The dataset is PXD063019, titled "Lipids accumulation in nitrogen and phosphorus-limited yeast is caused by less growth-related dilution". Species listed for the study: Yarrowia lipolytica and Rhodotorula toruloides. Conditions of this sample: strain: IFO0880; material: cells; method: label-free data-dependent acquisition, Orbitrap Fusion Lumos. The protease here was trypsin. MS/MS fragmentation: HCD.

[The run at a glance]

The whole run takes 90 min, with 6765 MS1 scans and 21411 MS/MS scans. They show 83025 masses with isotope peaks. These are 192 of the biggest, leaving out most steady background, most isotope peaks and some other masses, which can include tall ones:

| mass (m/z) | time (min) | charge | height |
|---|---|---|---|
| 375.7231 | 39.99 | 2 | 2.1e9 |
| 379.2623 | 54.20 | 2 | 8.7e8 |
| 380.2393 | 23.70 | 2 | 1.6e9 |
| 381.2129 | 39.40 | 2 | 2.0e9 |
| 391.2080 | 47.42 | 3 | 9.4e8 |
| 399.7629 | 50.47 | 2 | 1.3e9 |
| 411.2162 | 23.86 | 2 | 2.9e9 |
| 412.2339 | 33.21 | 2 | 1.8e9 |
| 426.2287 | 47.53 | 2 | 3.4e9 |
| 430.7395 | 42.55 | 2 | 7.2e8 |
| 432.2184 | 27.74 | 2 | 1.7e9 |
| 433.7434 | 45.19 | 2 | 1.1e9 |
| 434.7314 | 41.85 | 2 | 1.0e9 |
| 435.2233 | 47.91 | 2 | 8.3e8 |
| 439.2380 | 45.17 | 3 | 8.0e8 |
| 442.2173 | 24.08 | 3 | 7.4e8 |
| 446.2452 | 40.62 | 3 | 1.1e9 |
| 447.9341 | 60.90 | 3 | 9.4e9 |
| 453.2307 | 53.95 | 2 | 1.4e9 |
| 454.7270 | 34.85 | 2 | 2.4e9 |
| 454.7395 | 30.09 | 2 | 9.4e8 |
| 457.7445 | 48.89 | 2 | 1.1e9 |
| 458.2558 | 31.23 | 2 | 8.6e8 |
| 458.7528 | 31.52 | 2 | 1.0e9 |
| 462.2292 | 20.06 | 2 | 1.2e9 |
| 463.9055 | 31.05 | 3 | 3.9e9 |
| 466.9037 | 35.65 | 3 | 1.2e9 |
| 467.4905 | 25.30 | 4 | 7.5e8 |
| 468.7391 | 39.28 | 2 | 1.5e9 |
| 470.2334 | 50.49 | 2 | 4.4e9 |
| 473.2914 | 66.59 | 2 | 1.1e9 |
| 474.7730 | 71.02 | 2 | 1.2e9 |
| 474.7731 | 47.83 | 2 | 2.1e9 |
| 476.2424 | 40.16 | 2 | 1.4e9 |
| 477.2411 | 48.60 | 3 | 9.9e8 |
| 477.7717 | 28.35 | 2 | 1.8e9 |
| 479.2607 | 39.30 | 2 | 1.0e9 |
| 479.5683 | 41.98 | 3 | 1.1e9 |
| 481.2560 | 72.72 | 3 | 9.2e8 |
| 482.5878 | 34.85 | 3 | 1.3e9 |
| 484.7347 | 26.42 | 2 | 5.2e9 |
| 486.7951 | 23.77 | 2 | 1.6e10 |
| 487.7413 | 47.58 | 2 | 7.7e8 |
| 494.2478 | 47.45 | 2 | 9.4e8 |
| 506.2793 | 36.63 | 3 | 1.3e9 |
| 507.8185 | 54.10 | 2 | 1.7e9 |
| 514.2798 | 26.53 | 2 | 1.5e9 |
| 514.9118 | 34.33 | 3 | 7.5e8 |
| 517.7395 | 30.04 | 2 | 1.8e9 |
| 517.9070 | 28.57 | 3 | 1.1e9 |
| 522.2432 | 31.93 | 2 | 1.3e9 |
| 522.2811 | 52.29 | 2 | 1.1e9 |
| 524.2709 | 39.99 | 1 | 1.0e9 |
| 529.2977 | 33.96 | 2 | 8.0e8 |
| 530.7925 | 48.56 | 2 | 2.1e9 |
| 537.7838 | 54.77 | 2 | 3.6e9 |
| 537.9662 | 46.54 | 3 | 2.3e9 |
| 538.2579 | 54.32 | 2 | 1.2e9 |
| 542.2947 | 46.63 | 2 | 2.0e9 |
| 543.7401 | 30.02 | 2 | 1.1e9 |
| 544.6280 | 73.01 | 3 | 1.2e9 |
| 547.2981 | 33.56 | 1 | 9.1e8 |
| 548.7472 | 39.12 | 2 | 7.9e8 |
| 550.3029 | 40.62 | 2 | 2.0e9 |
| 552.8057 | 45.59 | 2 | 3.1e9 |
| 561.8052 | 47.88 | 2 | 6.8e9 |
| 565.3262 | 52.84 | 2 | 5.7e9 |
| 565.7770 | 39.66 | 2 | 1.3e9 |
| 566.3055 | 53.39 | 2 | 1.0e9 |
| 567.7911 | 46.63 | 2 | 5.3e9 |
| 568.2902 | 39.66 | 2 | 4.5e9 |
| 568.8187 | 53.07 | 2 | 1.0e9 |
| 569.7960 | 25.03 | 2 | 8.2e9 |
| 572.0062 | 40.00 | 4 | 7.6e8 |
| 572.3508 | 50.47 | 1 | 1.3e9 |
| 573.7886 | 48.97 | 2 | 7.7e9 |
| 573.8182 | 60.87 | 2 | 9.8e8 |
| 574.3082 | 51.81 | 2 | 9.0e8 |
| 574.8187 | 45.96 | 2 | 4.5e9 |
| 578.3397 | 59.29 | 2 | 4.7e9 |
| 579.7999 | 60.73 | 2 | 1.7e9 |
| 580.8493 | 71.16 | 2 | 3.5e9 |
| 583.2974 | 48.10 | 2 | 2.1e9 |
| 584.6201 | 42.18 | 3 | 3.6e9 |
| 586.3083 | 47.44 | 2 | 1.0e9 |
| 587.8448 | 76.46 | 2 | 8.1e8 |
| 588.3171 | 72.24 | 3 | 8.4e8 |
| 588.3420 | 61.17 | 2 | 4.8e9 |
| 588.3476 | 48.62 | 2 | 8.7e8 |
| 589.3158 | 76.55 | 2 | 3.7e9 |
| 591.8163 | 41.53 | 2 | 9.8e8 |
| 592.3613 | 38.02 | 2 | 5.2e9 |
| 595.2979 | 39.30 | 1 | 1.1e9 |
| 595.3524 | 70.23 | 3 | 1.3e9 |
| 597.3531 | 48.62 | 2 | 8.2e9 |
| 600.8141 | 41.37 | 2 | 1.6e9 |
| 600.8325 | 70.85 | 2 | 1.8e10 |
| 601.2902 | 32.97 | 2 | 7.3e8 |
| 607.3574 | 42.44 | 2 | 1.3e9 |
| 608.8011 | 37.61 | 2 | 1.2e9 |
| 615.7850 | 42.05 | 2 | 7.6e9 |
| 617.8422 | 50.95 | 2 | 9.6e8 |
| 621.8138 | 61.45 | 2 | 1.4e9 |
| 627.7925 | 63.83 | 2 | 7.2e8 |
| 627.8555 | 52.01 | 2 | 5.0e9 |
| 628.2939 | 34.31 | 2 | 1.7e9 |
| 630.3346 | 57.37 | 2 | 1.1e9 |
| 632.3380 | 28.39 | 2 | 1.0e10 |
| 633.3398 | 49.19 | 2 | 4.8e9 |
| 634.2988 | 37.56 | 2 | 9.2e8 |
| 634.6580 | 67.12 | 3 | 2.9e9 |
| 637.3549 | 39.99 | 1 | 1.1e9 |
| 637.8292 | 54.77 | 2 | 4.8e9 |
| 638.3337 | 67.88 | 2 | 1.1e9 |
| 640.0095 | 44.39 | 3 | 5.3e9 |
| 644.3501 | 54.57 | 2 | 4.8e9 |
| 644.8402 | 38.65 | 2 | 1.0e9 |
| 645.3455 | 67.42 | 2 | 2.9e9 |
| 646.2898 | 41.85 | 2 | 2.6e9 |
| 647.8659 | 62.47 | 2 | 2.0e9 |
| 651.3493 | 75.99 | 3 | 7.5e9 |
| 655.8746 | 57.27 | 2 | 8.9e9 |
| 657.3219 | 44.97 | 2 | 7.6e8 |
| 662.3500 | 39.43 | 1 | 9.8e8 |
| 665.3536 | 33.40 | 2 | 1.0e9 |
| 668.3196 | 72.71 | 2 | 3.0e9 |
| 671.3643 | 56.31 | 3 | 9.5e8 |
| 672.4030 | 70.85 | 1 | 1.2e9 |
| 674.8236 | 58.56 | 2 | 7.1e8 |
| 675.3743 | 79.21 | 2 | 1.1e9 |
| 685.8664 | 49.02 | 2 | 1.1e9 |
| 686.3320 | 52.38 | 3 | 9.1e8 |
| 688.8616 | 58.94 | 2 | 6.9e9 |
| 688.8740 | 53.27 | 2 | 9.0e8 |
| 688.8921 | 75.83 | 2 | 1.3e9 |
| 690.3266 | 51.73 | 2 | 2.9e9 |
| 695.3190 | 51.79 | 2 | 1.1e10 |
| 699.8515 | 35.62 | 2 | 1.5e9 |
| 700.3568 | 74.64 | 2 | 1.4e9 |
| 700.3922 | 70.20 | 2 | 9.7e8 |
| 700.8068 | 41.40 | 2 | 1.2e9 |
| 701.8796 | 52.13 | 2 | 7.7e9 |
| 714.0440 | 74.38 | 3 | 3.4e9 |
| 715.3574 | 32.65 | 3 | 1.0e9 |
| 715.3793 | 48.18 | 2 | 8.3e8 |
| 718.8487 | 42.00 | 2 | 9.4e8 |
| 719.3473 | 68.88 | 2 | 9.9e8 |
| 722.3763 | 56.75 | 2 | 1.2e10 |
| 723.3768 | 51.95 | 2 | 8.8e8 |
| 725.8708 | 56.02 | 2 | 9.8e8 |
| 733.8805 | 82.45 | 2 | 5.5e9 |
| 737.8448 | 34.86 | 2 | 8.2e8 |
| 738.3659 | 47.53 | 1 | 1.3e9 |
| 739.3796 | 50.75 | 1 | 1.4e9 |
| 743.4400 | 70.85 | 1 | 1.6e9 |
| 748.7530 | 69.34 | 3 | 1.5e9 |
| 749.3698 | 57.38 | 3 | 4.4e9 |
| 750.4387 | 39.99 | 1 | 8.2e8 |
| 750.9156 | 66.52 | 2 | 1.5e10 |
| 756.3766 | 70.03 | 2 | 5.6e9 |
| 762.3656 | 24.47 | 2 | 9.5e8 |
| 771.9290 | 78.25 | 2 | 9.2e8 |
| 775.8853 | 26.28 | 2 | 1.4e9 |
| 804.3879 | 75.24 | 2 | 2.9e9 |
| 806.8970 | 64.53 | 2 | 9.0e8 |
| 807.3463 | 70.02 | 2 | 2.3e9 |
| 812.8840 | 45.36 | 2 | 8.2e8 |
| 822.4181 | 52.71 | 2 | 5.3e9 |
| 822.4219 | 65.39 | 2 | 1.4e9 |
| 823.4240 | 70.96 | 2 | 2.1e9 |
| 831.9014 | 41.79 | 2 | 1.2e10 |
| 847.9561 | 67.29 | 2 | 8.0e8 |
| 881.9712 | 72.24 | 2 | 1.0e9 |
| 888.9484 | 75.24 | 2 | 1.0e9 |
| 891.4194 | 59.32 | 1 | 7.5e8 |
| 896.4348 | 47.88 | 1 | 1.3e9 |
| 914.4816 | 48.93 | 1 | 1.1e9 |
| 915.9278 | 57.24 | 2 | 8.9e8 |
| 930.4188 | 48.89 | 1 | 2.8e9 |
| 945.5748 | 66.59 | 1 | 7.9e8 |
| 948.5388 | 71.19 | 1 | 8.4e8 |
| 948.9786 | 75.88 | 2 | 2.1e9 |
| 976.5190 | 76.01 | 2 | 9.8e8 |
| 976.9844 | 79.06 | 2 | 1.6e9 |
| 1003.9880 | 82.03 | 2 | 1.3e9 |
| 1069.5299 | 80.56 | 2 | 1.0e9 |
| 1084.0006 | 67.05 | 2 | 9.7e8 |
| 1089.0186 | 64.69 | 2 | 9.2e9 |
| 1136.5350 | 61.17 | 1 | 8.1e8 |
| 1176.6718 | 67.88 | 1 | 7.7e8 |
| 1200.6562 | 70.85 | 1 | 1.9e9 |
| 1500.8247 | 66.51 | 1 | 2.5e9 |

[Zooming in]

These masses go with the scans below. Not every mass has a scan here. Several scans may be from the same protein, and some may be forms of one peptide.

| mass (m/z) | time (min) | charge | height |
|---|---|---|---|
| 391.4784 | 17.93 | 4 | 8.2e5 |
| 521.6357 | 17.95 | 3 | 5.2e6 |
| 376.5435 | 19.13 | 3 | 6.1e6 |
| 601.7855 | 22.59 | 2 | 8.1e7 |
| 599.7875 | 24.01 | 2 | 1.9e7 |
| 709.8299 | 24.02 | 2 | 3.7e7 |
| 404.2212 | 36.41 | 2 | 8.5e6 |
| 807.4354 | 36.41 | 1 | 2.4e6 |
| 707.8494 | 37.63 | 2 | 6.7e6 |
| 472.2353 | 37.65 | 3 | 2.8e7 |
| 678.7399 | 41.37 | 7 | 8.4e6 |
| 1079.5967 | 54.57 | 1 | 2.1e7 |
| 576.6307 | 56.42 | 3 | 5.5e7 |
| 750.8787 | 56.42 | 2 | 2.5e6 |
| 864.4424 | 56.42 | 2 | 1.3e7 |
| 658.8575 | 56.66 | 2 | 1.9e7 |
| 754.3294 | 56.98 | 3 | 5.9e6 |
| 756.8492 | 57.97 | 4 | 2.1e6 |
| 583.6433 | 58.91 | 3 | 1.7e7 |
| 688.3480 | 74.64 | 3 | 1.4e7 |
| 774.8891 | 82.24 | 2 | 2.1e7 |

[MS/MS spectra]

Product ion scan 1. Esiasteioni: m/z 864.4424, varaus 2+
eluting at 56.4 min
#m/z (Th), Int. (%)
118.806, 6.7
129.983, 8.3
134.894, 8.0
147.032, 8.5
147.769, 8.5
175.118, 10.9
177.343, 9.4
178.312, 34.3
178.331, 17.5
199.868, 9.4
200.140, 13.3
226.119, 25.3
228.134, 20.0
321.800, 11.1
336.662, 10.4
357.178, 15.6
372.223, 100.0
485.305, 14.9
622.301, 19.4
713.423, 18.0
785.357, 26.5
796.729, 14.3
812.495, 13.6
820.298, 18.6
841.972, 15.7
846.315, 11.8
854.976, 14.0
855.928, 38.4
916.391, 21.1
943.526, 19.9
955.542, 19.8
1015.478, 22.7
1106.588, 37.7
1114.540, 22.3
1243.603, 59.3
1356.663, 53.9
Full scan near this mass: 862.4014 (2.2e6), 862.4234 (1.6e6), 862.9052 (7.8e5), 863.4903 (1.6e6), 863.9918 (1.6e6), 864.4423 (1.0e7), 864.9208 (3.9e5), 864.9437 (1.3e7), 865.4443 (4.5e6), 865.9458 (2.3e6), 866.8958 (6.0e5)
Top candidate: NLEQHYMVVELPQK
Reliability: 99%
Alternative assignments: none
Source protein: ATP-dependent RNA helicase (FGENESH: predicted gene_1.321, A0A0K3C7L1)
Matched peaks: 372.223 -> y3 | 1356.663 -> b11 | 855.928 -> p-NH3(2+) | 1106.588 -> y9 | 785.357 -> b6 | 226.119 -> int(PQ) | 1015.478 -> b8 | 1114.540 -> b9 | 916.391 -> b7 | 228.134 -> b2 | 943.526 -> y8 | 622.301 -> b5 | 713.423 -> y6 | 357.178 -> b3 | 485.305 -> y4 | 812.495 -> y7 | 200.140 -> a2

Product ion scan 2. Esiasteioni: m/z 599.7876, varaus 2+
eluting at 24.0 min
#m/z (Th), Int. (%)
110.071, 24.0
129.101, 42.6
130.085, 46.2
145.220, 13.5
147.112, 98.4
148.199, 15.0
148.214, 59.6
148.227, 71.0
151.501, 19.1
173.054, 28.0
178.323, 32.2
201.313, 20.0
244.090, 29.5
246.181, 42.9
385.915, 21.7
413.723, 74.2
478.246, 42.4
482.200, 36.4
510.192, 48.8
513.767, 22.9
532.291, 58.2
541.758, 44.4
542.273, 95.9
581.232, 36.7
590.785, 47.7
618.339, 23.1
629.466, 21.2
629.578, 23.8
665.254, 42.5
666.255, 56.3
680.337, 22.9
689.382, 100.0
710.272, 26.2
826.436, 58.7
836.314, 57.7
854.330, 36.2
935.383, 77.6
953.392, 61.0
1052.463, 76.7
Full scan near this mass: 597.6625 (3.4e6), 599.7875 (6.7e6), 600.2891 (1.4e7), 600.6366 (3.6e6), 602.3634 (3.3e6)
Top candidate: DGAEHAEGSVVK
Reliability: 99%
Alternative assignments: none
Source protein: 5-oxoprolinase (FGENESH: predicted gene_7.209, A0A0K3CGA1)
Matched peaks: 689.382 -> y7 | 147.112 -> y1 | 542.273 -> y11(2+) | 935.383 -> b10-H2O | 1052.463 -> b11 | 413.723 -> y8(2+) | 953.392 -> b10 | 826.436 -> y8 | 836.314 -> b9-H2O | 510.192 -> b5 | 590.785 -> p-H2O(2+) | 130.085 -> y1-NH3 | 246.181 -> y2 | 129.101 -> y1-H2O | 478.246 -> y9(2+) | 581.232 -> b6 | 482.200 -> a5 | 854.330 -> b9 | 244.090 -> b3 | 173.054 -> b2 | 710.272 -> b7 | 110.071 -> imm. H | 618.339 -> y6 | 513.767 -> y10(2+)

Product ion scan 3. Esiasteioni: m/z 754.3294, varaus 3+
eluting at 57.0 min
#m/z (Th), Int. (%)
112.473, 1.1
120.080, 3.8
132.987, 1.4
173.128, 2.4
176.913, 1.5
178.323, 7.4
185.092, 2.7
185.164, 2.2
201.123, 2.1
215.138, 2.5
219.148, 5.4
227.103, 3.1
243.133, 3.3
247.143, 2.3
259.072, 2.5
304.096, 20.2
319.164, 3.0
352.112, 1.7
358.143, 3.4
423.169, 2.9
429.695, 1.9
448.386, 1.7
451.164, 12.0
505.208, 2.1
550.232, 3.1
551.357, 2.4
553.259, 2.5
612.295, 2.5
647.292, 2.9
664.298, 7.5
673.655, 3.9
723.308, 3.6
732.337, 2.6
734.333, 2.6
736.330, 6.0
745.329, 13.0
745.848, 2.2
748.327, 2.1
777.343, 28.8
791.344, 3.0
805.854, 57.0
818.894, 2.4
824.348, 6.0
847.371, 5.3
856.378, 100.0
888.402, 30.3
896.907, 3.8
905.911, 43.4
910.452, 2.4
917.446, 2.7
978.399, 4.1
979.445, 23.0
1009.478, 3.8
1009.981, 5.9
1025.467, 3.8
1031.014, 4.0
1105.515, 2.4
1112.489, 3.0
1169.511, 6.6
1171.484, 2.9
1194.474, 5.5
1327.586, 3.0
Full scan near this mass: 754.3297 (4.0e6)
Top candidate: N(+0.98)GMFVTGPESAGSHPGPAC(+125.05)YR
Reliability: 95%
Alternative assignments: none
Source protein: 5-oxoprolinase (FGENESH: predicted gene_7.209, A0A0K3CGA1)
Matched peaks: 856.378 -> y16(2+) | 805.854 -> y15(2+) | 905.911 -> y17(2+) | 888.402 -> y7 | 777.343 -> y14(2+) | 979.445 -> y18(2+) | 304.096 -> b3 | 451.164 -> b4 | 664.298 -> y12(2+) | 1169.511 -> y10 | 219.148 -> int(FV-CO) | 847.371 -> y16-H2O(2+) | 1025.467 -> y8 | 896.907 -> y17-H2O(2+) | 120.080 -> imm. F | 227.103 -> int(PE) | 550.232 -> b5 | 1327.586 -> y12 | 791.344 -> y6 | 1112.489 -> y9 | 423.169 -> a4 | 734.333 -> y5 | 173.128 -> int(VT-CO) | 247.143 -> int(FV) | 748.327 -> p-H2O(3+) | 201.123 -> int(VT)

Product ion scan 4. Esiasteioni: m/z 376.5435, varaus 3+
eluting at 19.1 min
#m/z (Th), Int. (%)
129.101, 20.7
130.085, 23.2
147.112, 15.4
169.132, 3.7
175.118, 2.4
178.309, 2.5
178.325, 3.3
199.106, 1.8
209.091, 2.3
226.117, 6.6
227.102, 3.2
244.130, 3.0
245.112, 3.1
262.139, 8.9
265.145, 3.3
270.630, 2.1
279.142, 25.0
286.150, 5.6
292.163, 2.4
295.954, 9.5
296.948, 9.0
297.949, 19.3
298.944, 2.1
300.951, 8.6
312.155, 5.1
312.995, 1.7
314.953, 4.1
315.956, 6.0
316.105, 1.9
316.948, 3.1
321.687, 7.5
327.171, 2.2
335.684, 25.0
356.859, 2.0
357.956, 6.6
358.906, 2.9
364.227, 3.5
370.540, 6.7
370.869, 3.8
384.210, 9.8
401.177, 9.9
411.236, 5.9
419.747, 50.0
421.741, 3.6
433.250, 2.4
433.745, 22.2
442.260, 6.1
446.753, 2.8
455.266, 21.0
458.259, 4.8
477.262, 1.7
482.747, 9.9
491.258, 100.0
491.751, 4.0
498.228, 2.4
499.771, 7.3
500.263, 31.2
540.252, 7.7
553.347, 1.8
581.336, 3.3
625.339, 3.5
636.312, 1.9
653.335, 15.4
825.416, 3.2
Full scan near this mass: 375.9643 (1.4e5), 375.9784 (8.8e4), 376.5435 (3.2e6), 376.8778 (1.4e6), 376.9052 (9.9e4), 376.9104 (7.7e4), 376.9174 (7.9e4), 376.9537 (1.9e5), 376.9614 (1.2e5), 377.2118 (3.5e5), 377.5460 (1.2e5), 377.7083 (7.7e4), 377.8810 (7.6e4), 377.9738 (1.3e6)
Top candidate: REDRLPVDK
Reliability: 99%
Alternative assignments: none
Source protein: 5-oxoprolinase (FGENESH: predicted gene_7.209, A0A0K3CGA1)
Matched peaks: 491.258 -> b8(2+) | 335.684 -> b5(2+) | 279.142 -> b4(2+) | 130.085 -> y1-NH3 | 433.745 -> b7(2+) | 129.101 -> y1-H2O | 147.112 -> y1 | 653.335 -> b5-NH3 | 401.177 -> b3 | 482.747 -> b8-NH3(2+) | 384.210 -> b6(2+) | 262.139 -> y2 | 540.252 -> b4-NH3 | 370.540 -> p-H2O(3+) | 286.150 -> b2 | 312.155 -> int(PVD) | 458.259 -> y4 | 370.869 -> p-NH3(3+) | 421.741 -> y7(2+) | 364.227 -> y6(2+) | 245.112 -> y2-NH3 | 244.130 -> y2-H2O | 327.171 -> b5-NH3(2+) | 270.630 -> b4-NH3(2+)

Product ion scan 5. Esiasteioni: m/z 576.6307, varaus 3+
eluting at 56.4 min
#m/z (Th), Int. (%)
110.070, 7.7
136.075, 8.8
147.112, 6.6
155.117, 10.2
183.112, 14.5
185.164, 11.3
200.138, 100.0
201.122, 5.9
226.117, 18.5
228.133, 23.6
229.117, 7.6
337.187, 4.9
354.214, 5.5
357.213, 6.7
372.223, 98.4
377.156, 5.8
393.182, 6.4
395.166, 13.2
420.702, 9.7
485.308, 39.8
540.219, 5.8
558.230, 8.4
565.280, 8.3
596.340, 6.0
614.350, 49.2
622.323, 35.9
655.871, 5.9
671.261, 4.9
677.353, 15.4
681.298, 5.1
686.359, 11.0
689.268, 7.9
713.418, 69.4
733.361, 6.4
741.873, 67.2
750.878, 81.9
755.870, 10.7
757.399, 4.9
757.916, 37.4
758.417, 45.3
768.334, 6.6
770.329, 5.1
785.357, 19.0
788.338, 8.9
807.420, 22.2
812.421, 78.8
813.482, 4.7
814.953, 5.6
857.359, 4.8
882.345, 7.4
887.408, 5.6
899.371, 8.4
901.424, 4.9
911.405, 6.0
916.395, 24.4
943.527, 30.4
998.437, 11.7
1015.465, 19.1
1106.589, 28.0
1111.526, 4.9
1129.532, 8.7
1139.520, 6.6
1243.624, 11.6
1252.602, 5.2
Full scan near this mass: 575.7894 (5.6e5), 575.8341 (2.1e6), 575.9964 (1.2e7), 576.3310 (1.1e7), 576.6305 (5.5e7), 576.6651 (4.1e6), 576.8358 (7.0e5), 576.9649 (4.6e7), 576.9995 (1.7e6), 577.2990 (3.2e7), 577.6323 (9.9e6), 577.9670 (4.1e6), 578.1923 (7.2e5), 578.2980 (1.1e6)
The same neutral mass as scan 1, at another charge and at about the same time. The peaks in common include that scan's b6, b7, b8, y3, y4, y6, y8 and y9.
Top candidate: NLEQHYMVVELPQK
Reliability: 99%
Alternative assignments: none
Source protein: ATP-dependent RNA helicase (FGENESH: predicted gene_1.321, A0A0K3C7L1)
Matched peaks: 200.138 -> a2 | 372.223 -> y3 | 750.878 -> y12(2+) | 713.418 -> y6 | 741.873 -> y12-H2O(2+) | 614.350 -> y5 | 485.308 -> y4 | 622.323 -> y10(2+) | 943.527 -> y8 | 1106.589 -> y9 | 916.395 -> b7 | 228.133 -> b2 | 807.420 -> y13(2+) | 1015.465 -> b8 | 785.357 -> b6 | 226.117 -> int(PQ) | 677.353 -> y11-H2O(2+) | 395.166 -> int(EQH) | 998.437 -> b8-NH3 | 686.359 -> y11(2+) | 136.075 -> imm. Y | 899.371 -> b7-NH3 | 558.230 -> int(EQHY) | 110.070 -> imm. H | 229.117 -> int(VE) | 357.213 -> y6(2+) | 768.334 -> b6-NH3 | 147.112 -> y1 | 393.182 -> b6(2+) | 596.340 -> y5-H2O | 201.122 -> int(VE-CO) | 377.156 -> int(EQH-H2O) | 354.214 -> y3-H2O

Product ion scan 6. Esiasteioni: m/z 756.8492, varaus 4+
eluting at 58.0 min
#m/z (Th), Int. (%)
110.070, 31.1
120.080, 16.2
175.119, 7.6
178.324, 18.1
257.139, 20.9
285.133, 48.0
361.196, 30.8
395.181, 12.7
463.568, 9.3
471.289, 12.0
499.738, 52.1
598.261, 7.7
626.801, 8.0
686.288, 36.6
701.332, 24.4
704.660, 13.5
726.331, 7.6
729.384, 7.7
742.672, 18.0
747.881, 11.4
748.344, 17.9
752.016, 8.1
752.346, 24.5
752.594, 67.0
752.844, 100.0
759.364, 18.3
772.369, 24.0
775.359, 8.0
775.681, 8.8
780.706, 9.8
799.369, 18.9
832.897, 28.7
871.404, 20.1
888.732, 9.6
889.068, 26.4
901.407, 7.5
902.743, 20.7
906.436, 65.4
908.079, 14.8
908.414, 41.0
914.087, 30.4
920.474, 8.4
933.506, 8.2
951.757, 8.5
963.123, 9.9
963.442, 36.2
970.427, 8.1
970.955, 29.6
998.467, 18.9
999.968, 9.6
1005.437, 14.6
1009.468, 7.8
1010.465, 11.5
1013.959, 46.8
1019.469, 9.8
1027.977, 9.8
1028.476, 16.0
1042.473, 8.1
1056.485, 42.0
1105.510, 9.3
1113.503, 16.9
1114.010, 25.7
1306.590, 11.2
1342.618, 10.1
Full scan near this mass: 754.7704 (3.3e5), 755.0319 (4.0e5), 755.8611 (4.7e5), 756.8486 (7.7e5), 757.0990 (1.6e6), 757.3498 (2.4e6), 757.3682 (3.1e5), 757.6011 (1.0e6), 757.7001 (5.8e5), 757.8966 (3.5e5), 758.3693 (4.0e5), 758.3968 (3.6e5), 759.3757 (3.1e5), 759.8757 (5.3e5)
Top candidate: HFQGTDLNGNEFFERPHPEAPNEWR
Reliability: 99%
Alternative assignments: none
Source protein: RHTO0S13e04544g1_1 (RHTO0S_13e04544g, A0A061BCA6)
Matched peaks: 752.844 -> p-NH3(4+) 13C | 752.594 -> p-NH3(4+) | 906.436 -> y14(2+) | 499.738 -> y8(2+) | 285.133 -> b2 | 1013.959 -> b17(2+) | 1056.485 -> y17(2+) | 686.288 -> b6 | 110.070 -> imm. H | 361.196 -> y2 | 914.087 -> y23(3+) | 970.955 -> y15(2+) | 832.897 -> y13(2+) | 889.068 -> b23(3+) 13C | 1114.010 -> y18(2+) 13C | 752.346 -> p-H2O(4+) | 701.332 -> y5 | 772.369 -> y6 | 257.139 -> a2 | 871.404 -> y22(3+) | 998.467 -> y8 | 799.369 -> b7 | 759.364 -> y12(2+) | 742.672 -> y18(3+) | 1113.503 -> y18(2+) | 120.080 -> imm. F | 1028.476 -> y16(2+) 13C | 1005.437 -> b17-NH3(2+) | 704.660 -> y17(3+) | 395.181 -> b3-H2O | 1306.590 -> y22(2+) | 963.123 -> y24(3+) | 1019.469 -> y16-NH3(2+) | 1027.977 -> y16(2+) | 888.732 -> b23(3+) | 463.568 -> y11(3+) | 970.427 -> b9 | 775.359 -> b20(3+) | 598.261 -> b15(3+) | 175.119 -> y1 | 901.407 -> y7

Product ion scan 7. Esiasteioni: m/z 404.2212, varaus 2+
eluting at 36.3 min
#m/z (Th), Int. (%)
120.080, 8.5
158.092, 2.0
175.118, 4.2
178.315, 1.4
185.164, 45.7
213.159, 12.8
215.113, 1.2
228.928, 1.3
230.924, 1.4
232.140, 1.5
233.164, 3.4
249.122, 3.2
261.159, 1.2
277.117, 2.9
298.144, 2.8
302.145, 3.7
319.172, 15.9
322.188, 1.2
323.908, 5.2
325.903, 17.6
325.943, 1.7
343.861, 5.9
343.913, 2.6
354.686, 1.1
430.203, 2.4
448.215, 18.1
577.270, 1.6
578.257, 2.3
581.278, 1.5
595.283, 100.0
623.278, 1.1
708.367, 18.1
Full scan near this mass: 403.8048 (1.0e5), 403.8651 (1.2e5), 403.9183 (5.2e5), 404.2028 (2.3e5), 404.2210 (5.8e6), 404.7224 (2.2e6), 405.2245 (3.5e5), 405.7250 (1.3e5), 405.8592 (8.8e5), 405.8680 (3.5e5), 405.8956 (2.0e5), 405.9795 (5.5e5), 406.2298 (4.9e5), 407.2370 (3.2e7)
Top candidate: VLFESGR
Reliability: 99%
Alternative assignments: none
Source protein: Complex 1 LYR protein (FGENESH: predicted gene_3.467, A0A0K3CC77)
Matched peaks: 595.283 -> y5 | 185.164 -> a2 | 708.367 -> y6 | 448.215 -> y4 | 319.172 -> y3 | 213.159 -> b2 | 120.080 -> imm. F | 175.118 -> y1 | 302.145 -> y3-NH3 | 233.164 -> int(LF-CO) | 249.122 -> int(FE-CO) | 277.117 -> int(FE) | 298.144 -> y5(2+) | 430.203 -> y4-H2O | 578.257 -> y5-NH3 | 158.092 -> y1-NH3 | 577.270 -> y5-H2O | 232.140 -> y2 | 261.159 -> int(LF) | 215.113 -> y2-NH3 | 354.686 -> y6(2+)

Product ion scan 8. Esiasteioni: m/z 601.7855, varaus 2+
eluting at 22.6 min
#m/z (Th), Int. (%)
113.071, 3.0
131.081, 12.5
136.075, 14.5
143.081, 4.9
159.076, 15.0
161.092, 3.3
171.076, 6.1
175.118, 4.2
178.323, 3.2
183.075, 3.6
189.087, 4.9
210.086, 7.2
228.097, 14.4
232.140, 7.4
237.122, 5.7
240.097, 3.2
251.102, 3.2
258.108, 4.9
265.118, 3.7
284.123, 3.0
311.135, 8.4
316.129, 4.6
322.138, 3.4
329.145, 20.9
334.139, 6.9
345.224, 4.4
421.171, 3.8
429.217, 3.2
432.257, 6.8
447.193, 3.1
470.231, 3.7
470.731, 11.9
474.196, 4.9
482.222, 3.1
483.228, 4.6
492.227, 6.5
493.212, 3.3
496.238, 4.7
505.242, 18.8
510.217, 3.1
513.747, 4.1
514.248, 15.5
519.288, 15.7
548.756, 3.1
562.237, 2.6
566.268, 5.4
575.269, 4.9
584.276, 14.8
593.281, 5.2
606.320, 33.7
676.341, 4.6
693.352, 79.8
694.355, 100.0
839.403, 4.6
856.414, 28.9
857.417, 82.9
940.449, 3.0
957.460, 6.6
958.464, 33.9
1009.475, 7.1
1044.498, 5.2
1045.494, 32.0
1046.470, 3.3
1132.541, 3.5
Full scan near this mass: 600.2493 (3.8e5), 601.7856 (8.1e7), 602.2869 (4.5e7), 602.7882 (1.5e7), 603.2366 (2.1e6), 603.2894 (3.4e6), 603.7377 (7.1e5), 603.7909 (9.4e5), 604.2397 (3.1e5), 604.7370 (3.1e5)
Top candidate: ASSTYSSSSLGR
Reliability: 99%
Alternative assignments: none
Source protein: BY PROTMAP: gi|472585185|gb|EMS22751.1| BAR adaptor protein [Rhodosporidium toruloides NP11] gi|647400049|emb|CDR45154.1| RHTO0S10e05644g1_1 [Rhodosporidium toruloides] (FGENESH: predicted gene_6.170, A0A0K3CFP3)
Matched peaks: 693.352 -> y7 | 606.320 -> y6 | 856.414 -> y8 | 329.145 -> b4-H2O | 519.288 -> y5 | 159.076 -> b2 | 136.075 -> imm. Y | 228.097 -> b3-H2O | 131.081 -> a2 | 232.140 -> y2 | 432.257 -> y4 | 957.460 -> y9 | 171.076 -> int(ST-H2O) | 237.122 -> int(TY-CO) | 566.268 -> y11(2+) | 1044.498 -> y10 | 593.281 -> p-NH3(2+) | 189.087 -> int(ST) | 345.224 -> y3 | 175.118 -> y1 | 513.747 -> y10-H2O(2+) | 265.118 -> int(TY) | 470.231 -> y9-H2O(2+) | 161.092 -> int(ST-CO) | 251.102 -> int(YS) | 482.222 -> a5 | 510.217 -> b5 | 940.449 -> y9-NH3

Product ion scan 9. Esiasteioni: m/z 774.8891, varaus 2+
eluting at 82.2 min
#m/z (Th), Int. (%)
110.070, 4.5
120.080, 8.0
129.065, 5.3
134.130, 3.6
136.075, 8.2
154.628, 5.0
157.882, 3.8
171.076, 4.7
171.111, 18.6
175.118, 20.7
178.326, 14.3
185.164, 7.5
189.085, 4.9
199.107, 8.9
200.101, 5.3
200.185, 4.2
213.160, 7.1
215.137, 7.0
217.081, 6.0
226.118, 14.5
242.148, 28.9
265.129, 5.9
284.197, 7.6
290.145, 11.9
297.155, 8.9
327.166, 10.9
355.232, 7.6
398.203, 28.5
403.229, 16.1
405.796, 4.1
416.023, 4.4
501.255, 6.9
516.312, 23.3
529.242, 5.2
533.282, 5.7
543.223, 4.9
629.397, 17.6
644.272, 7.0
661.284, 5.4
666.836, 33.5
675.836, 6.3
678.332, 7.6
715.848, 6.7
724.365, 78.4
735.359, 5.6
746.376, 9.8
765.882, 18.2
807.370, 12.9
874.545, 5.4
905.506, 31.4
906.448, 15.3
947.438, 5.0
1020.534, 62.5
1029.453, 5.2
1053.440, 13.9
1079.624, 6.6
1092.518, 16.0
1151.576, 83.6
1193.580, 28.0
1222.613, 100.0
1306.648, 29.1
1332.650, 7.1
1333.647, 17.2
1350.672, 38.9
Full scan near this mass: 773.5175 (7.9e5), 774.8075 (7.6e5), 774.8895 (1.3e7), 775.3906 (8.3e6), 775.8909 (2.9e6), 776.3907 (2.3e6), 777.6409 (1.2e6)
Top candidate: TPQAMDEFLLLDR
Reliability: 99%
Alternative assignments: none
Source protein: BY PROTMAP: gi|472583042|gb|EMS20704.1| transcriptional activator SPT7 [Rhodosporidium toruloides NP11] gi|647396623|emb|CDR39062.1| RHTO0S04e00430g1_1 [Rhodosporidium toruloides] (FGENESH: predicted gene_9.338, A0A0K3CPL5)
Matched peaks: 1222.613 -> y10 | 1151.576 -> y9 | 724.365 -> y12(2+) | 1020.534 -> y8 | 1350.672 -> y11 | 666.836 -> y11-H2O(2+) | 905.506 -> y7 | 398.203 -> b4 | 516.312 -> y4 | 175.118 -> y1 | 171.111 -> a2 | 765.882 -> p-H2O(2+) | 629.397 -> y5 | 1333.647 -> y11-NH3 | 403.229 -> y3 | 226.118 -> int(PQ) | 290.145 -> y2 | 327.166 -> b3 | 199.107 -> b2 | 297.155 -> int(PQA) | 120.080 -> imm. F | 1332.650 -> y11-H2O | 644.272 -> b6 | 715.848 -> y12-NH3(2+) | 675.836 -> y11(2+) | 200.101 -> int(QA) | 529.242 -> b5 | 543.223 -> int(PQAMD)

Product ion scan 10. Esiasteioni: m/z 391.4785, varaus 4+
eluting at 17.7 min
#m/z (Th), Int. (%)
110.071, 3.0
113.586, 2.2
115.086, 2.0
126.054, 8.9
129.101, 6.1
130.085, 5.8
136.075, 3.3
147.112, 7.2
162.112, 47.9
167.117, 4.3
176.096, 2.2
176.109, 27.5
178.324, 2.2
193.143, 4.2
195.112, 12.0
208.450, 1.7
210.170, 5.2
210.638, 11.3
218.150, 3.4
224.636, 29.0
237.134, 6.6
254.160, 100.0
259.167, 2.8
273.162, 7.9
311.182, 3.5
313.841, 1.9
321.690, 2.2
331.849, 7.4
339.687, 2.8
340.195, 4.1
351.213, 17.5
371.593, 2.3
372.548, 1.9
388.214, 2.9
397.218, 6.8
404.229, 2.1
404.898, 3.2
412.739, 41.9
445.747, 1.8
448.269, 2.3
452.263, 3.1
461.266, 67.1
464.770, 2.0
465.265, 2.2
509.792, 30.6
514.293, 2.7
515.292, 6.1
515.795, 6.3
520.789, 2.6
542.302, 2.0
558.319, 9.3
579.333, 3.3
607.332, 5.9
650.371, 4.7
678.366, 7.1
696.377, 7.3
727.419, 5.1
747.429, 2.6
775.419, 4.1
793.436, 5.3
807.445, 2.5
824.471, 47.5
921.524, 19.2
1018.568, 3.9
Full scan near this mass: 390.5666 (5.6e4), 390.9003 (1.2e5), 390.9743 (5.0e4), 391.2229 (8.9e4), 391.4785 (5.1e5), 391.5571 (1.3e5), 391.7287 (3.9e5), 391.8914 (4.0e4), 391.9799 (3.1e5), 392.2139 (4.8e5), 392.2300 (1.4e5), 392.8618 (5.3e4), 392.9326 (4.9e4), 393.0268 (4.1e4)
Top candidate: RPPPPPPPGRPGAAAK
Reliability: 99%
Alternative assignments: none
Source protein: BY PROTMAP: gi|472585185|gb|EMS22751.1| BAR adaptor protein [Rhodosporidium toruloides NP11] gi|647400049|emb|CDR45154.1| RHTO0S10e05644g1_1 [Rhodosporidium toruloides] (FGENESH: predicted gene_6.170, A0A0K3CFP3)
Matched peaks: 254.160 -> b2 | 461.266 -> y10(2+) | 824.471 -> y9 | 412.739 -> y9(2+) | 509.792 -> y11(2+) | 224.636 -> b4(2+) | 176.109 -> b3(2+) | 921.524 -> y10 | 351.213 -> b3 | 195.112 -> int(PP) | 558.319 -> y12(2+) | 273.162 -> b5(2+) | 147.112 -> y1 | 237.134 -> b2-NH3 | 129.101 -> y1-H2O | 130.085 -> y1-NH3 | 727.419 -> y8 | 167.117 -> int(PP-CO) | 340.195 -> y11(3+) | 1018.568 -> y11 | 311.182 -> int(PGR) | 218.150 -> y2 | 404.898 -> y13(3+) | 514.293 -> y6 | 807.445 -> y9-NH3 | 448.269 -> b4 | 321.690 -> b6(2+) | 404.229 -> y9-NH3(2+) | 372.548 -> y12(3+)

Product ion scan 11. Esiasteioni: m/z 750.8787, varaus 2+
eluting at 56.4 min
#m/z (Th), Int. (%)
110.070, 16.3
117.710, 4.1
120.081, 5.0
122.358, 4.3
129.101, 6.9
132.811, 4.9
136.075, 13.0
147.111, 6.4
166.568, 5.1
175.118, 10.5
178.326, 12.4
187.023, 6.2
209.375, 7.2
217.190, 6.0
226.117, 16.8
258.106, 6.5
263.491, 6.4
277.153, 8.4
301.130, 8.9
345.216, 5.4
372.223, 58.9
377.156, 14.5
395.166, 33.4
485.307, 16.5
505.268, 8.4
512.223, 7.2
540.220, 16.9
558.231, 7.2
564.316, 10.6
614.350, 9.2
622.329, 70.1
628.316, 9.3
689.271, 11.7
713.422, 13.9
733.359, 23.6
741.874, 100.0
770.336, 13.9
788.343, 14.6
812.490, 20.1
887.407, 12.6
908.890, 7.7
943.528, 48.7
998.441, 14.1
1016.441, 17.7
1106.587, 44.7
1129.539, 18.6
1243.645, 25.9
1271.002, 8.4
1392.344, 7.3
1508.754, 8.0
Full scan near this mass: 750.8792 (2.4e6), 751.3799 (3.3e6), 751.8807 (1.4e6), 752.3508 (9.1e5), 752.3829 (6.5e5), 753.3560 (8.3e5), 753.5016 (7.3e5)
Relative to scan 1, the neutral mass is about 227.13 Da lighter. The two peak together, so the shorter may have broken off the longer in the ion source. Recurring here: scan 1's y3, y4, y6, y7, y8 and y9. Moved by the same mass: scan 1's b5 to 395.166 (b3 here), b6 to 558.231 (b4 here), b7 to 689.271 (b5 here), b8 to 788.343 (b6 here), b9 to 887.407 (b7 here).
Top candidate: EQHYMVVELPQK
Reliability: 99%
Alternative assignments: none
Source protein: ATP-dependent RNA helicase (FGENESH: predicted gene_1.321, A0A0K3C7L1)
Matched peaks: 741.874 -> p-H2O(2+) | 622.329 -> y10(2+) | 372.223 -> y3 | 943.528 -> y8 | 1106.587 -> y9 | 395.166 -> b3 | 1243.645 -> y10 | 812.490 -> y7 | 1129.539 -> b9 | 1016.441 -> b8 | 540.220 -> b4-H2O | 226.117 -> int(PQ) | 485.307 -> y4 | 110.070 -> imm. H | 788.343 -> b6 | 377.156 -> b3-H2O | 998.441 -> b8-H2O | 713.422 -> y6 | 770.336 -> b6-H2O | 136.075 -> imm. Y | 887.407 -> b7 | 689.271 -> b5 | 614.350 -> y5 | 301.130 -> int(HY) | 558.231 -> b4 | 129.101 -> y1-H2O | 258.106 -> b2 | 147.111 -> y1

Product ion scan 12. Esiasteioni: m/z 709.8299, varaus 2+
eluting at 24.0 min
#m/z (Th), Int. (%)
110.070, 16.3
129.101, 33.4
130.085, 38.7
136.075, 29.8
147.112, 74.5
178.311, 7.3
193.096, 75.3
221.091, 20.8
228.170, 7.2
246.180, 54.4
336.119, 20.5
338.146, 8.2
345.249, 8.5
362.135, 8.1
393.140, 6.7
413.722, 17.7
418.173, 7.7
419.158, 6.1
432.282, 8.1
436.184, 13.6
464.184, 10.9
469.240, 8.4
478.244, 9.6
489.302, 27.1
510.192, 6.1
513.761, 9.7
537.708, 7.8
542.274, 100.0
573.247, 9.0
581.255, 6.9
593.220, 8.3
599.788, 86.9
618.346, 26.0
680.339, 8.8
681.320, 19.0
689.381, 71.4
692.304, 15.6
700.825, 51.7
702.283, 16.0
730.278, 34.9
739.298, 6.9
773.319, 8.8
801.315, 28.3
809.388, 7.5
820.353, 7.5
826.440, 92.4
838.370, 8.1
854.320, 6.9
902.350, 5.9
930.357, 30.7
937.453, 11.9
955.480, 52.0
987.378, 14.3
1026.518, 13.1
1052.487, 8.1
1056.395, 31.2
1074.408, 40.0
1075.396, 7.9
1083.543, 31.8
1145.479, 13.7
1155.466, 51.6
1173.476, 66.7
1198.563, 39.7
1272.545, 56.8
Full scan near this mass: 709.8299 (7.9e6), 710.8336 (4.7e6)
Against scan 2, the neutral mass is about 220.08 Da heavier. The two peak together, so the shorter may have broken off the longer in the ion source. The peaks in common include scan 2's y2, y6, y7, y8, y8(2+), y9(2+), y10(2+) and y11(2+). Moved by the same mass: scan 2's b2 to 393.140 (b4 here), b5 to 730.278 (b7 here), b6 to 801.315 (b8 here), b7 to 930.357 (b9 here), b9 to 1074.408 (b11 here).
Top candidate: GYDGAEHAEGSVVK
Reliability: 99%
Alternative assignments: none
Source protein: 5-oxoprolinase (FGENESH: predicted gene_7.209, A0A0K3CGA1)
Matched peaks: 542.274 -> y11(2+) | 826.440 -> y8 | 599.788 -> y12(2+) | 193.096 -> a2 | 147.112 -> y1 | 689.381 -> y7 | 1173.476 -> b12 | 1272.545 -> b13 | 246.180 -> y2 | 955.480 -> y9 | 700.825 -> p-H2O(2+) | 1155.466 -> b12-H2O | 1074.408 -> b11 | 1198.563 -> y12 | 130.085 -> y1-NH3 | 730.278 -> b7 | 129.101 -> y1-H2O | 1083.543 -> y11 | 1056.395 -> b11-H2O | 930.357 -> b9 | 136.075 -> imm. Y | 801.315 -> b8 | 489.302 -> y5 | 618.346 -> y6 | 221.091 -> b2 | 336.119 -> b3 | 681.320 -> y13(2+) | 413.722 -> y8(2+) | 110.070 -> imm. H | 702.283 -> a7 | 987.378 -> b10 | 1145.479 -> a12 | 1026.518 -> y10 | 513.761 -> y10(2+) | 478.244 -> y9(2+) | 773.319 -> a8 | 345.249 -> y3 | 469.240 -> y9-H2O(2+) | 593.220 -> b6 | 338.146 -> int(AEH) | 432.282 -> y4 | 537.708 -> b11(2+) | 228.170 -> y2-H2O | 393.140 -> b4

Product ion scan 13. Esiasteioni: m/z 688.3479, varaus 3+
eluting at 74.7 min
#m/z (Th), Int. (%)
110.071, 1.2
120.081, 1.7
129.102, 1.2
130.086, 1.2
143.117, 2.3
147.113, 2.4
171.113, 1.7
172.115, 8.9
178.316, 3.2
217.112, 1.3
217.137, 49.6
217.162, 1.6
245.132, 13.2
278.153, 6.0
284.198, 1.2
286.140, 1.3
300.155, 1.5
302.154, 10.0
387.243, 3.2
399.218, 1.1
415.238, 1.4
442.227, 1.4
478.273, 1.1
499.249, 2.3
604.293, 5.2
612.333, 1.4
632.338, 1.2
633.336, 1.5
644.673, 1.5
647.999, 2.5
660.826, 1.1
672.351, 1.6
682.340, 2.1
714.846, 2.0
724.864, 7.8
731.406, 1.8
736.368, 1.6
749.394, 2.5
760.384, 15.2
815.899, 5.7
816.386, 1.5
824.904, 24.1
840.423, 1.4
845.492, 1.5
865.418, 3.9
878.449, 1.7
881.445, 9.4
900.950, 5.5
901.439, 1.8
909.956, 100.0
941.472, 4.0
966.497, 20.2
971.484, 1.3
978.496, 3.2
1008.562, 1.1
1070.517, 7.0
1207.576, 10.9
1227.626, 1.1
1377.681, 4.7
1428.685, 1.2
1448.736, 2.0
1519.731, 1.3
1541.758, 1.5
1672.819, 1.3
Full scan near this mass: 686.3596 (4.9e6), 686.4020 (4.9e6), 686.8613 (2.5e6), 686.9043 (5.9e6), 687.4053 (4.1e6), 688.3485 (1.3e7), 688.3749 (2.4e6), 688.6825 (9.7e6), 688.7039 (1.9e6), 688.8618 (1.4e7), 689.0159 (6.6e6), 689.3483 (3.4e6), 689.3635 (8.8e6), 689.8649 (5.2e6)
Top candidate: MLGLEAAGIHETTFNSIMK
Reliability: 99%
Alternative assignments: none
Source protein: Actin (ACT1, Q9UVF3, Yarrowia lipolytica)
Matched peaks: 909.956 -> y17(2+) | 217.137 -> a2 | 824.904 -> y15(2+) | 966.497 -> y18(2+) | 760.384 -> y14(2+) | 245.132 -> b2 | 1207.576 -> y10 | 302.154 -> b3 | 881.445 -> y16(2+) | 724.864 -> y13(2+) | 1070.517 -> y9 | 278.153 -> y2 | 815.899 -> y15-H2O(2+) | 900.950 -> y17-H2O(2+) | 604.293 -> y10(2+) | 1377.681 -> y12 | 941.472 -> y8 | 387.243 -> a4 | 147.113 -> y1 | 143.117 -> int(LG-CO) | 682.340 -> p-H2O(3+) | 901.439 -> y17-NH3(2+) | 171.113 -> int(LG) | 120.081 -> imm. F | 736.368 -> b14(2+) | 300.155 -> int(GLE) | 816.386 -> y15-NH3(2+) | 840.423 -> y7 | 415.238 -> b4 | 129.102 -> y1-H2O | 284.198 -> int(LGL) | 110.071 -> imm. H | 130.086 -> y1-NH3 | 478.273 -> y4

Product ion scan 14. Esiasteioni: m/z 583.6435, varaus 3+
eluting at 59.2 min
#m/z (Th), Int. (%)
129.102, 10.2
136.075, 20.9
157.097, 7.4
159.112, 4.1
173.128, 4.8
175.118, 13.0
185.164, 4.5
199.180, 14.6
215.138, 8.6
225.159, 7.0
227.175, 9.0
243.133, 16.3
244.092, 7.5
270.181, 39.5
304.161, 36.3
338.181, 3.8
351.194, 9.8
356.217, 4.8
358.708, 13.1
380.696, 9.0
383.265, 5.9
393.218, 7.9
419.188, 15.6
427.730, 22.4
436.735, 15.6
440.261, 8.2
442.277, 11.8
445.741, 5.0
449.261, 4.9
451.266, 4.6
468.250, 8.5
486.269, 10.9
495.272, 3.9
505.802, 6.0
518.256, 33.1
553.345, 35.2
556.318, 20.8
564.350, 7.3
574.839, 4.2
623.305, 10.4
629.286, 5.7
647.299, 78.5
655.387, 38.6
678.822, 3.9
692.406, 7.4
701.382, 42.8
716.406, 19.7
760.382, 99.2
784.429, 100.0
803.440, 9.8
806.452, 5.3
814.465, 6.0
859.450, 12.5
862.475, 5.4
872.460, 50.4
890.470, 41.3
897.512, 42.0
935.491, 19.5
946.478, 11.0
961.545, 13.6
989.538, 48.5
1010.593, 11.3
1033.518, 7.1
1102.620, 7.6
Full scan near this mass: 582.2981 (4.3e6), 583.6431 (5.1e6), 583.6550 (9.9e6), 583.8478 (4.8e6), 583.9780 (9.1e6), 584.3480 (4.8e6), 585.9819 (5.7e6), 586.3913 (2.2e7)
Top candidate: RPSVLYSSVLEVDER
Reliability: 99%
Alternative assignments: none
Source protein: 5-oxoprolinase (FGENESH: predicted gene_7.209, A0A0K3CGA1)
Matched peaks: 760.382 -> y6 | 647.299 -> y5 | 872.460 -> b8-H2O | 989.538 -> b9 | 890.470 -> b8 | 304.161 -> y2 | 553.345 -> b5 | 518.256 -> y4 | 136.075 -> imm. Y | 716.406 -> b6 | 243.133 -> int(LE) | 419.188 -> y3 | 436.735 -> b8-H2O(2+) | 961.545 -> a9 | 358.708 -> b6(2+) | 175.118 -> y1 | 859.450 -> y7 | 946.478 -> y8 | 486.269 -> b9-H2O(2+) | 803.440 -> b7 | 380.696 -> y6(2+) | 215.138 -> int(LE-CO) | 440.261 -> b4 | 393.218 -> b7-H2O(2+) | 1102.620 -> b10 | 1033.518 -> y9 | 629.286 -> y5-H2O | 862.475 -> a8 | 445.741 -> b8(2+) | 495.272 -> b9(2+)
Apparently also in the isolation window: GVLIEVNPAVR (2+, m/z 583.85): 157.097 -> b2 | 270.181 -> b3 | 383.265 -> b4 | 442.277 -> y4 | 556.318 -> y5 | 655.387 -> y6 | 784.429 -> y7 | 897.512 -> y8 | 1010.593 -> y9

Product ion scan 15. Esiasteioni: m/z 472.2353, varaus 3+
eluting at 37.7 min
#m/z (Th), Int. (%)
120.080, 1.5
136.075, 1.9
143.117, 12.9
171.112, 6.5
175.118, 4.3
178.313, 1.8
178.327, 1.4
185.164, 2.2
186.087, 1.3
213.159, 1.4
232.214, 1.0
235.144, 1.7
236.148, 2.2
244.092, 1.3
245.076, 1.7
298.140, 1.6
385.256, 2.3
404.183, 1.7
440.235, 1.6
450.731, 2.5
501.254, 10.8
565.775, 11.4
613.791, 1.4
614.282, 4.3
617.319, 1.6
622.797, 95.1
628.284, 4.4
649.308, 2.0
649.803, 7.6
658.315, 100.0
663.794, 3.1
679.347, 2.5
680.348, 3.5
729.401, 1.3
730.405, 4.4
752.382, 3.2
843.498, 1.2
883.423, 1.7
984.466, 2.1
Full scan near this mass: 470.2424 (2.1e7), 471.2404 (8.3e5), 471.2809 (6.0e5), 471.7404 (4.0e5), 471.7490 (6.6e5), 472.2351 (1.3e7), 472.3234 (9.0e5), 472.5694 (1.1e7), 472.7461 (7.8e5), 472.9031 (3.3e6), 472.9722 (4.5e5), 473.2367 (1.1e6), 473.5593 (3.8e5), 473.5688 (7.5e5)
Top candidate: VANETMC(+125.05)RPIR
Reliability: 99%
Alternative assignments: none
Source protein: 5-oxoprolinase (FGENESH: predicted gene_7.209, A0A0K3CGA1)
Matched peaks: 658.315 -> y10(2+) | 622.797 -> y9(2+) | 143.117 -> a2 | 565.775 -> y8(2+) | 501.254 -> y7(2+) | 649.803 -> y10-NH3(2+) | 171.112 -> b2 | 175.118 -> y1 | 614.282 -> y9-NH3(2+) | 752.382 -> y5-NH3 | 450.731 -> y6(2+) | 385.256 -> y3 | 984.466 -> y7-NH3 | 649.308 -> y10-H2O(2+) | 883.423 -> y6-NH3 | 613.791 -> y9-H2O(2+) | 244.092 -> int(NE) | 186.087 -> int(AN)

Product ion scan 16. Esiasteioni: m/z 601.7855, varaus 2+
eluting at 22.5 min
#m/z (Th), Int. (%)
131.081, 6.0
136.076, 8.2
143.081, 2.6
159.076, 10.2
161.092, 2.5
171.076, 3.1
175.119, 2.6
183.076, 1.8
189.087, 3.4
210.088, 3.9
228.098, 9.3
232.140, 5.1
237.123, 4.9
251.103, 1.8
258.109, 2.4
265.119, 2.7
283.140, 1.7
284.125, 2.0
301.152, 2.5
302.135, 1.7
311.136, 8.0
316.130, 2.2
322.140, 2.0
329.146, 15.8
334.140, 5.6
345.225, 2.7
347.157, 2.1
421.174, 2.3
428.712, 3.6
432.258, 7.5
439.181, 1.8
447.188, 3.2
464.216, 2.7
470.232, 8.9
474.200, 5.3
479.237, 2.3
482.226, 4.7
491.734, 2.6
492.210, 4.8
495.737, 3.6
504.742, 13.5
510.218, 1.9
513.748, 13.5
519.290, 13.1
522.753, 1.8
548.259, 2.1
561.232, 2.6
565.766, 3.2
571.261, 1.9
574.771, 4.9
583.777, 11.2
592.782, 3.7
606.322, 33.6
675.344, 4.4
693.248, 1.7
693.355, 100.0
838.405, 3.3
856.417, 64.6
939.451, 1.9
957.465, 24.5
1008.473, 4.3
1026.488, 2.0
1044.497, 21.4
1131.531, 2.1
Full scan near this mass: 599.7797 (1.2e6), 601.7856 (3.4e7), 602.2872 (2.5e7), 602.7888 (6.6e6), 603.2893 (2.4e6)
The same precursor as scan 8 and at about the same time. Recurring here: that scan's y3, y4, y5, y6, y7, y8, y9 and y10.
Top candidate: ASSTYSSSSLGR
Reliability: 99%
Alternative assignments: none
Source protein: BY PROTMAP: gi|472585185|gb|EMS22751.1| BAR adaptor protein [Rhodosporidium toruloides NP11] gi|647400049|emb|CDR45154.1| RHTO0S10e05644g1_1 [Rhodosporidium toruloides] (FGENESH: predicted gene_6.170, A0A0K3CFP3)
Matched peaks: 693.355 -> y7 | 856.417 -> y8 | 606.322 -> y6 | 957.465 -> y9 | 1044.497 -> y10 | 329.146 -> b4-H2O | 513.748 -> y10-H2O(2+) | 519.290 -> y5 | 159.076 -> b2 | 228.098 -> b3-H2O | 470.232 -> y9-H2O(2+) | 136.076 -> imm. Y | 432.258 -> y4 | 131.081 -> a2 | 232.140 -> y2 | 237.123 -> int(TY-CO) | 492.210 -> b5-H2O | 482.226 -> a5 | 675.344 -> y7-H2O | 592.782 -> p-H2O(2+) | 428.712 -> y8(2+) | 189.087 -> int(ST) | 838.405 -> y8-H2O | 171.076 -> int(ST-H2O) | 345.225 -> y3 | 265.119 -> int(TY) | 175.119 -> y1 | 161.092 -> int(ST-CO) | 479.237 -> y9(2+) | 347.157 -> b4 | 1131.531 -> y11 | 1026.488 -> y10-H2O | 510.218 -> b5 | 939.451 -> y9-H2O | 251.103 -> int(YS) | 439.181 -> int(SSTY) | 522.753 -> y10(2+)

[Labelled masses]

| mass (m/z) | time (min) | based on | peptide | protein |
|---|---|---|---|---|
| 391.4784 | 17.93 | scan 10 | RPPPPPPPGRPGAAAK | BY PROTMAP: gi|472585185|gb|EMS22751.1| BAR adaptor protein [Rhodosporidium toruloides NP11] gi|647400049|emb|CDR45154.1| RHTO0S10e05644g1_1 [Rhodosporidium toruloides] (A0A0K3CFP3) |
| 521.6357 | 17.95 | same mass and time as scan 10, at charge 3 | RPPPPPPPGRPGAAAK | BY PROTMAP: gi|472585185|gb|EMS22751.1| BAR adaptor protein [Rhodosporidium toruloides NP11] gi|647400049|emb|CDR45154.1| RHTO0S10e05644g1_1 [Rhodosporidium toruloides] (A0A0K3CFP3) |
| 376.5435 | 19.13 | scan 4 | REDRLPVDK | 5-oxoprolinase (A0A0K3CGA1) |
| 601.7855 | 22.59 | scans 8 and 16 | ASSTYSSSSLGR | BY PROTMAP: gi|472585185|gb|EMS22751.1| BAR adaptor protein [Rhodosporidium toruloides NP11] gi|647400049|emb|CDR45154.1| RHTO0S10e05644g1_1 [Rhodosporidium toruloides] (A0A0K3CFP3) |
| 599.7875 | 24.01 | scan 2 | DGAEHAEGSVVK | 5-oxoprolinase (A0A0K3CGA1) |
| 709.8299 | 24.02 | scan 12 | GYDGAEHAEGSVVK | 5-oxoprolinase (A0A0K3CGA1) |
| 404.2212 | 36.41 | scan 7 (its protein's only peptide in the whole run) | VLFESGR | Complex 1 LYR protein (A0A0K3CC77) (rests on one peptide) |
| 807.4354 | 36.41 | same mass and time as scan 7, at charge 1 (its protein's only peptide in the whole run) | VLFESGR | Complex 1 LYR protein (A0A0K3CC77) (rests on one peptide) |
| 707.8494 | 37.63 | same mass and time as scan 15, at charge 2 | VANETMC(+125.05)RPIR | 5-oxoprolinase (A0A0K3CGA1) |
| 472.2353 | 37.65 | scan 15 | VANETMC(+125.05)RPIR | 5-oxoprolinase (A0A0K3CGA1) |
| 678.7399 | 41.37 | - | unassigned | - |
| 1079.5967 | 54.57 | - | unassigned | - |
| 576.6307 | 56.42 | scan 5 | NLEQHYMVVELPQK | ATP-dependent RNA helicase (A0A0K3C7L1) |
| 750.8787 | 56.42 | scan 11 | EQHYMVVELPQK | ATP-dependent RNA helicase (A0A0K3C7L1) |
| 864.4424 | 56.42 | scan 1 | NLEQHYMVVELPQK | ATP-dependent RNA helicase (A0A0K3C7L1) |
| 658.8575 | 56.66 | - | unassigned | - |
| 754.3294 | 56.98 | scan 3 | N(+0.98)GMFVTGPESAGSHPGPAC(+125.05)YR | 5-oxoprolinase (A0A0K3CGA1) |
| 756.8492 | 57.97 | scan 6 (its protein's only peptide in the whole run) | HFQGTDLNGNEFFERPHPEAPNEWR | RHTO0S13e04544g1_1 (A0A061BCA6) (rests on one peptide) |
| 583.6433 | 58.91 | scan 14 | RPSVLYSSVLEVDER | 5-oxoprolinase (A0A0K3CGA1) |
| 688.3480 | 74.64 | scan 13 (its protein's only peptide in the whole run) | MLGLEAAGIHETTFNSIMK | ACT1 (rests on one peptide) |
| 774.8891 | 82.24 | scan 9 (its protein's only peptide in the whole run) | TPQAMDEFLLLDR | BY PROTMAP: gi|472583042|gb|EMS20704.1| transcriptional activator SPT7 [Rhodosporidium toruloides NP11] gi|647396623|emb|CDR39062.1| RHTO0S04e00430g1_1 [Rhodosporidium toruloides] (A0A0K3CPL5) (rests on one peptide) |

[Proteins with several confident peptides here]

- Scans 1, 5 and 11: 2 peptides of ATP-dependent RNA helicase (FGENESH: predicted gene_1.321, A0A0K3C7L1). These scans cover residues 284-297 of its 822 residues.
- Scans 2, 3, 4, 12, 14 and 15: 6 peptides of 5-oxoprolinase (FGENESH: predicted gene_7.209, A0A0K3CGA1). These scans cover residues 73-81, 133-147, 175-188, 412-432 and 502-512 of its 766 residues.
- Scans 8, 10 and 16: 2 peptides of BY PROTMAP: gi|472585185|gb|EMS22751.1| BAR adaptor protein [Rhodosporidium toruloides NP11] gi|647400049|emb|CDR45154.1| RHTO0S10e05644g1_1 [Rhodosporidium toruloides] (FGENESH: predicted gene_6.170, A0A0K3CFP3). These scans cover residues 300-311 and 344-359 of its 416 residues.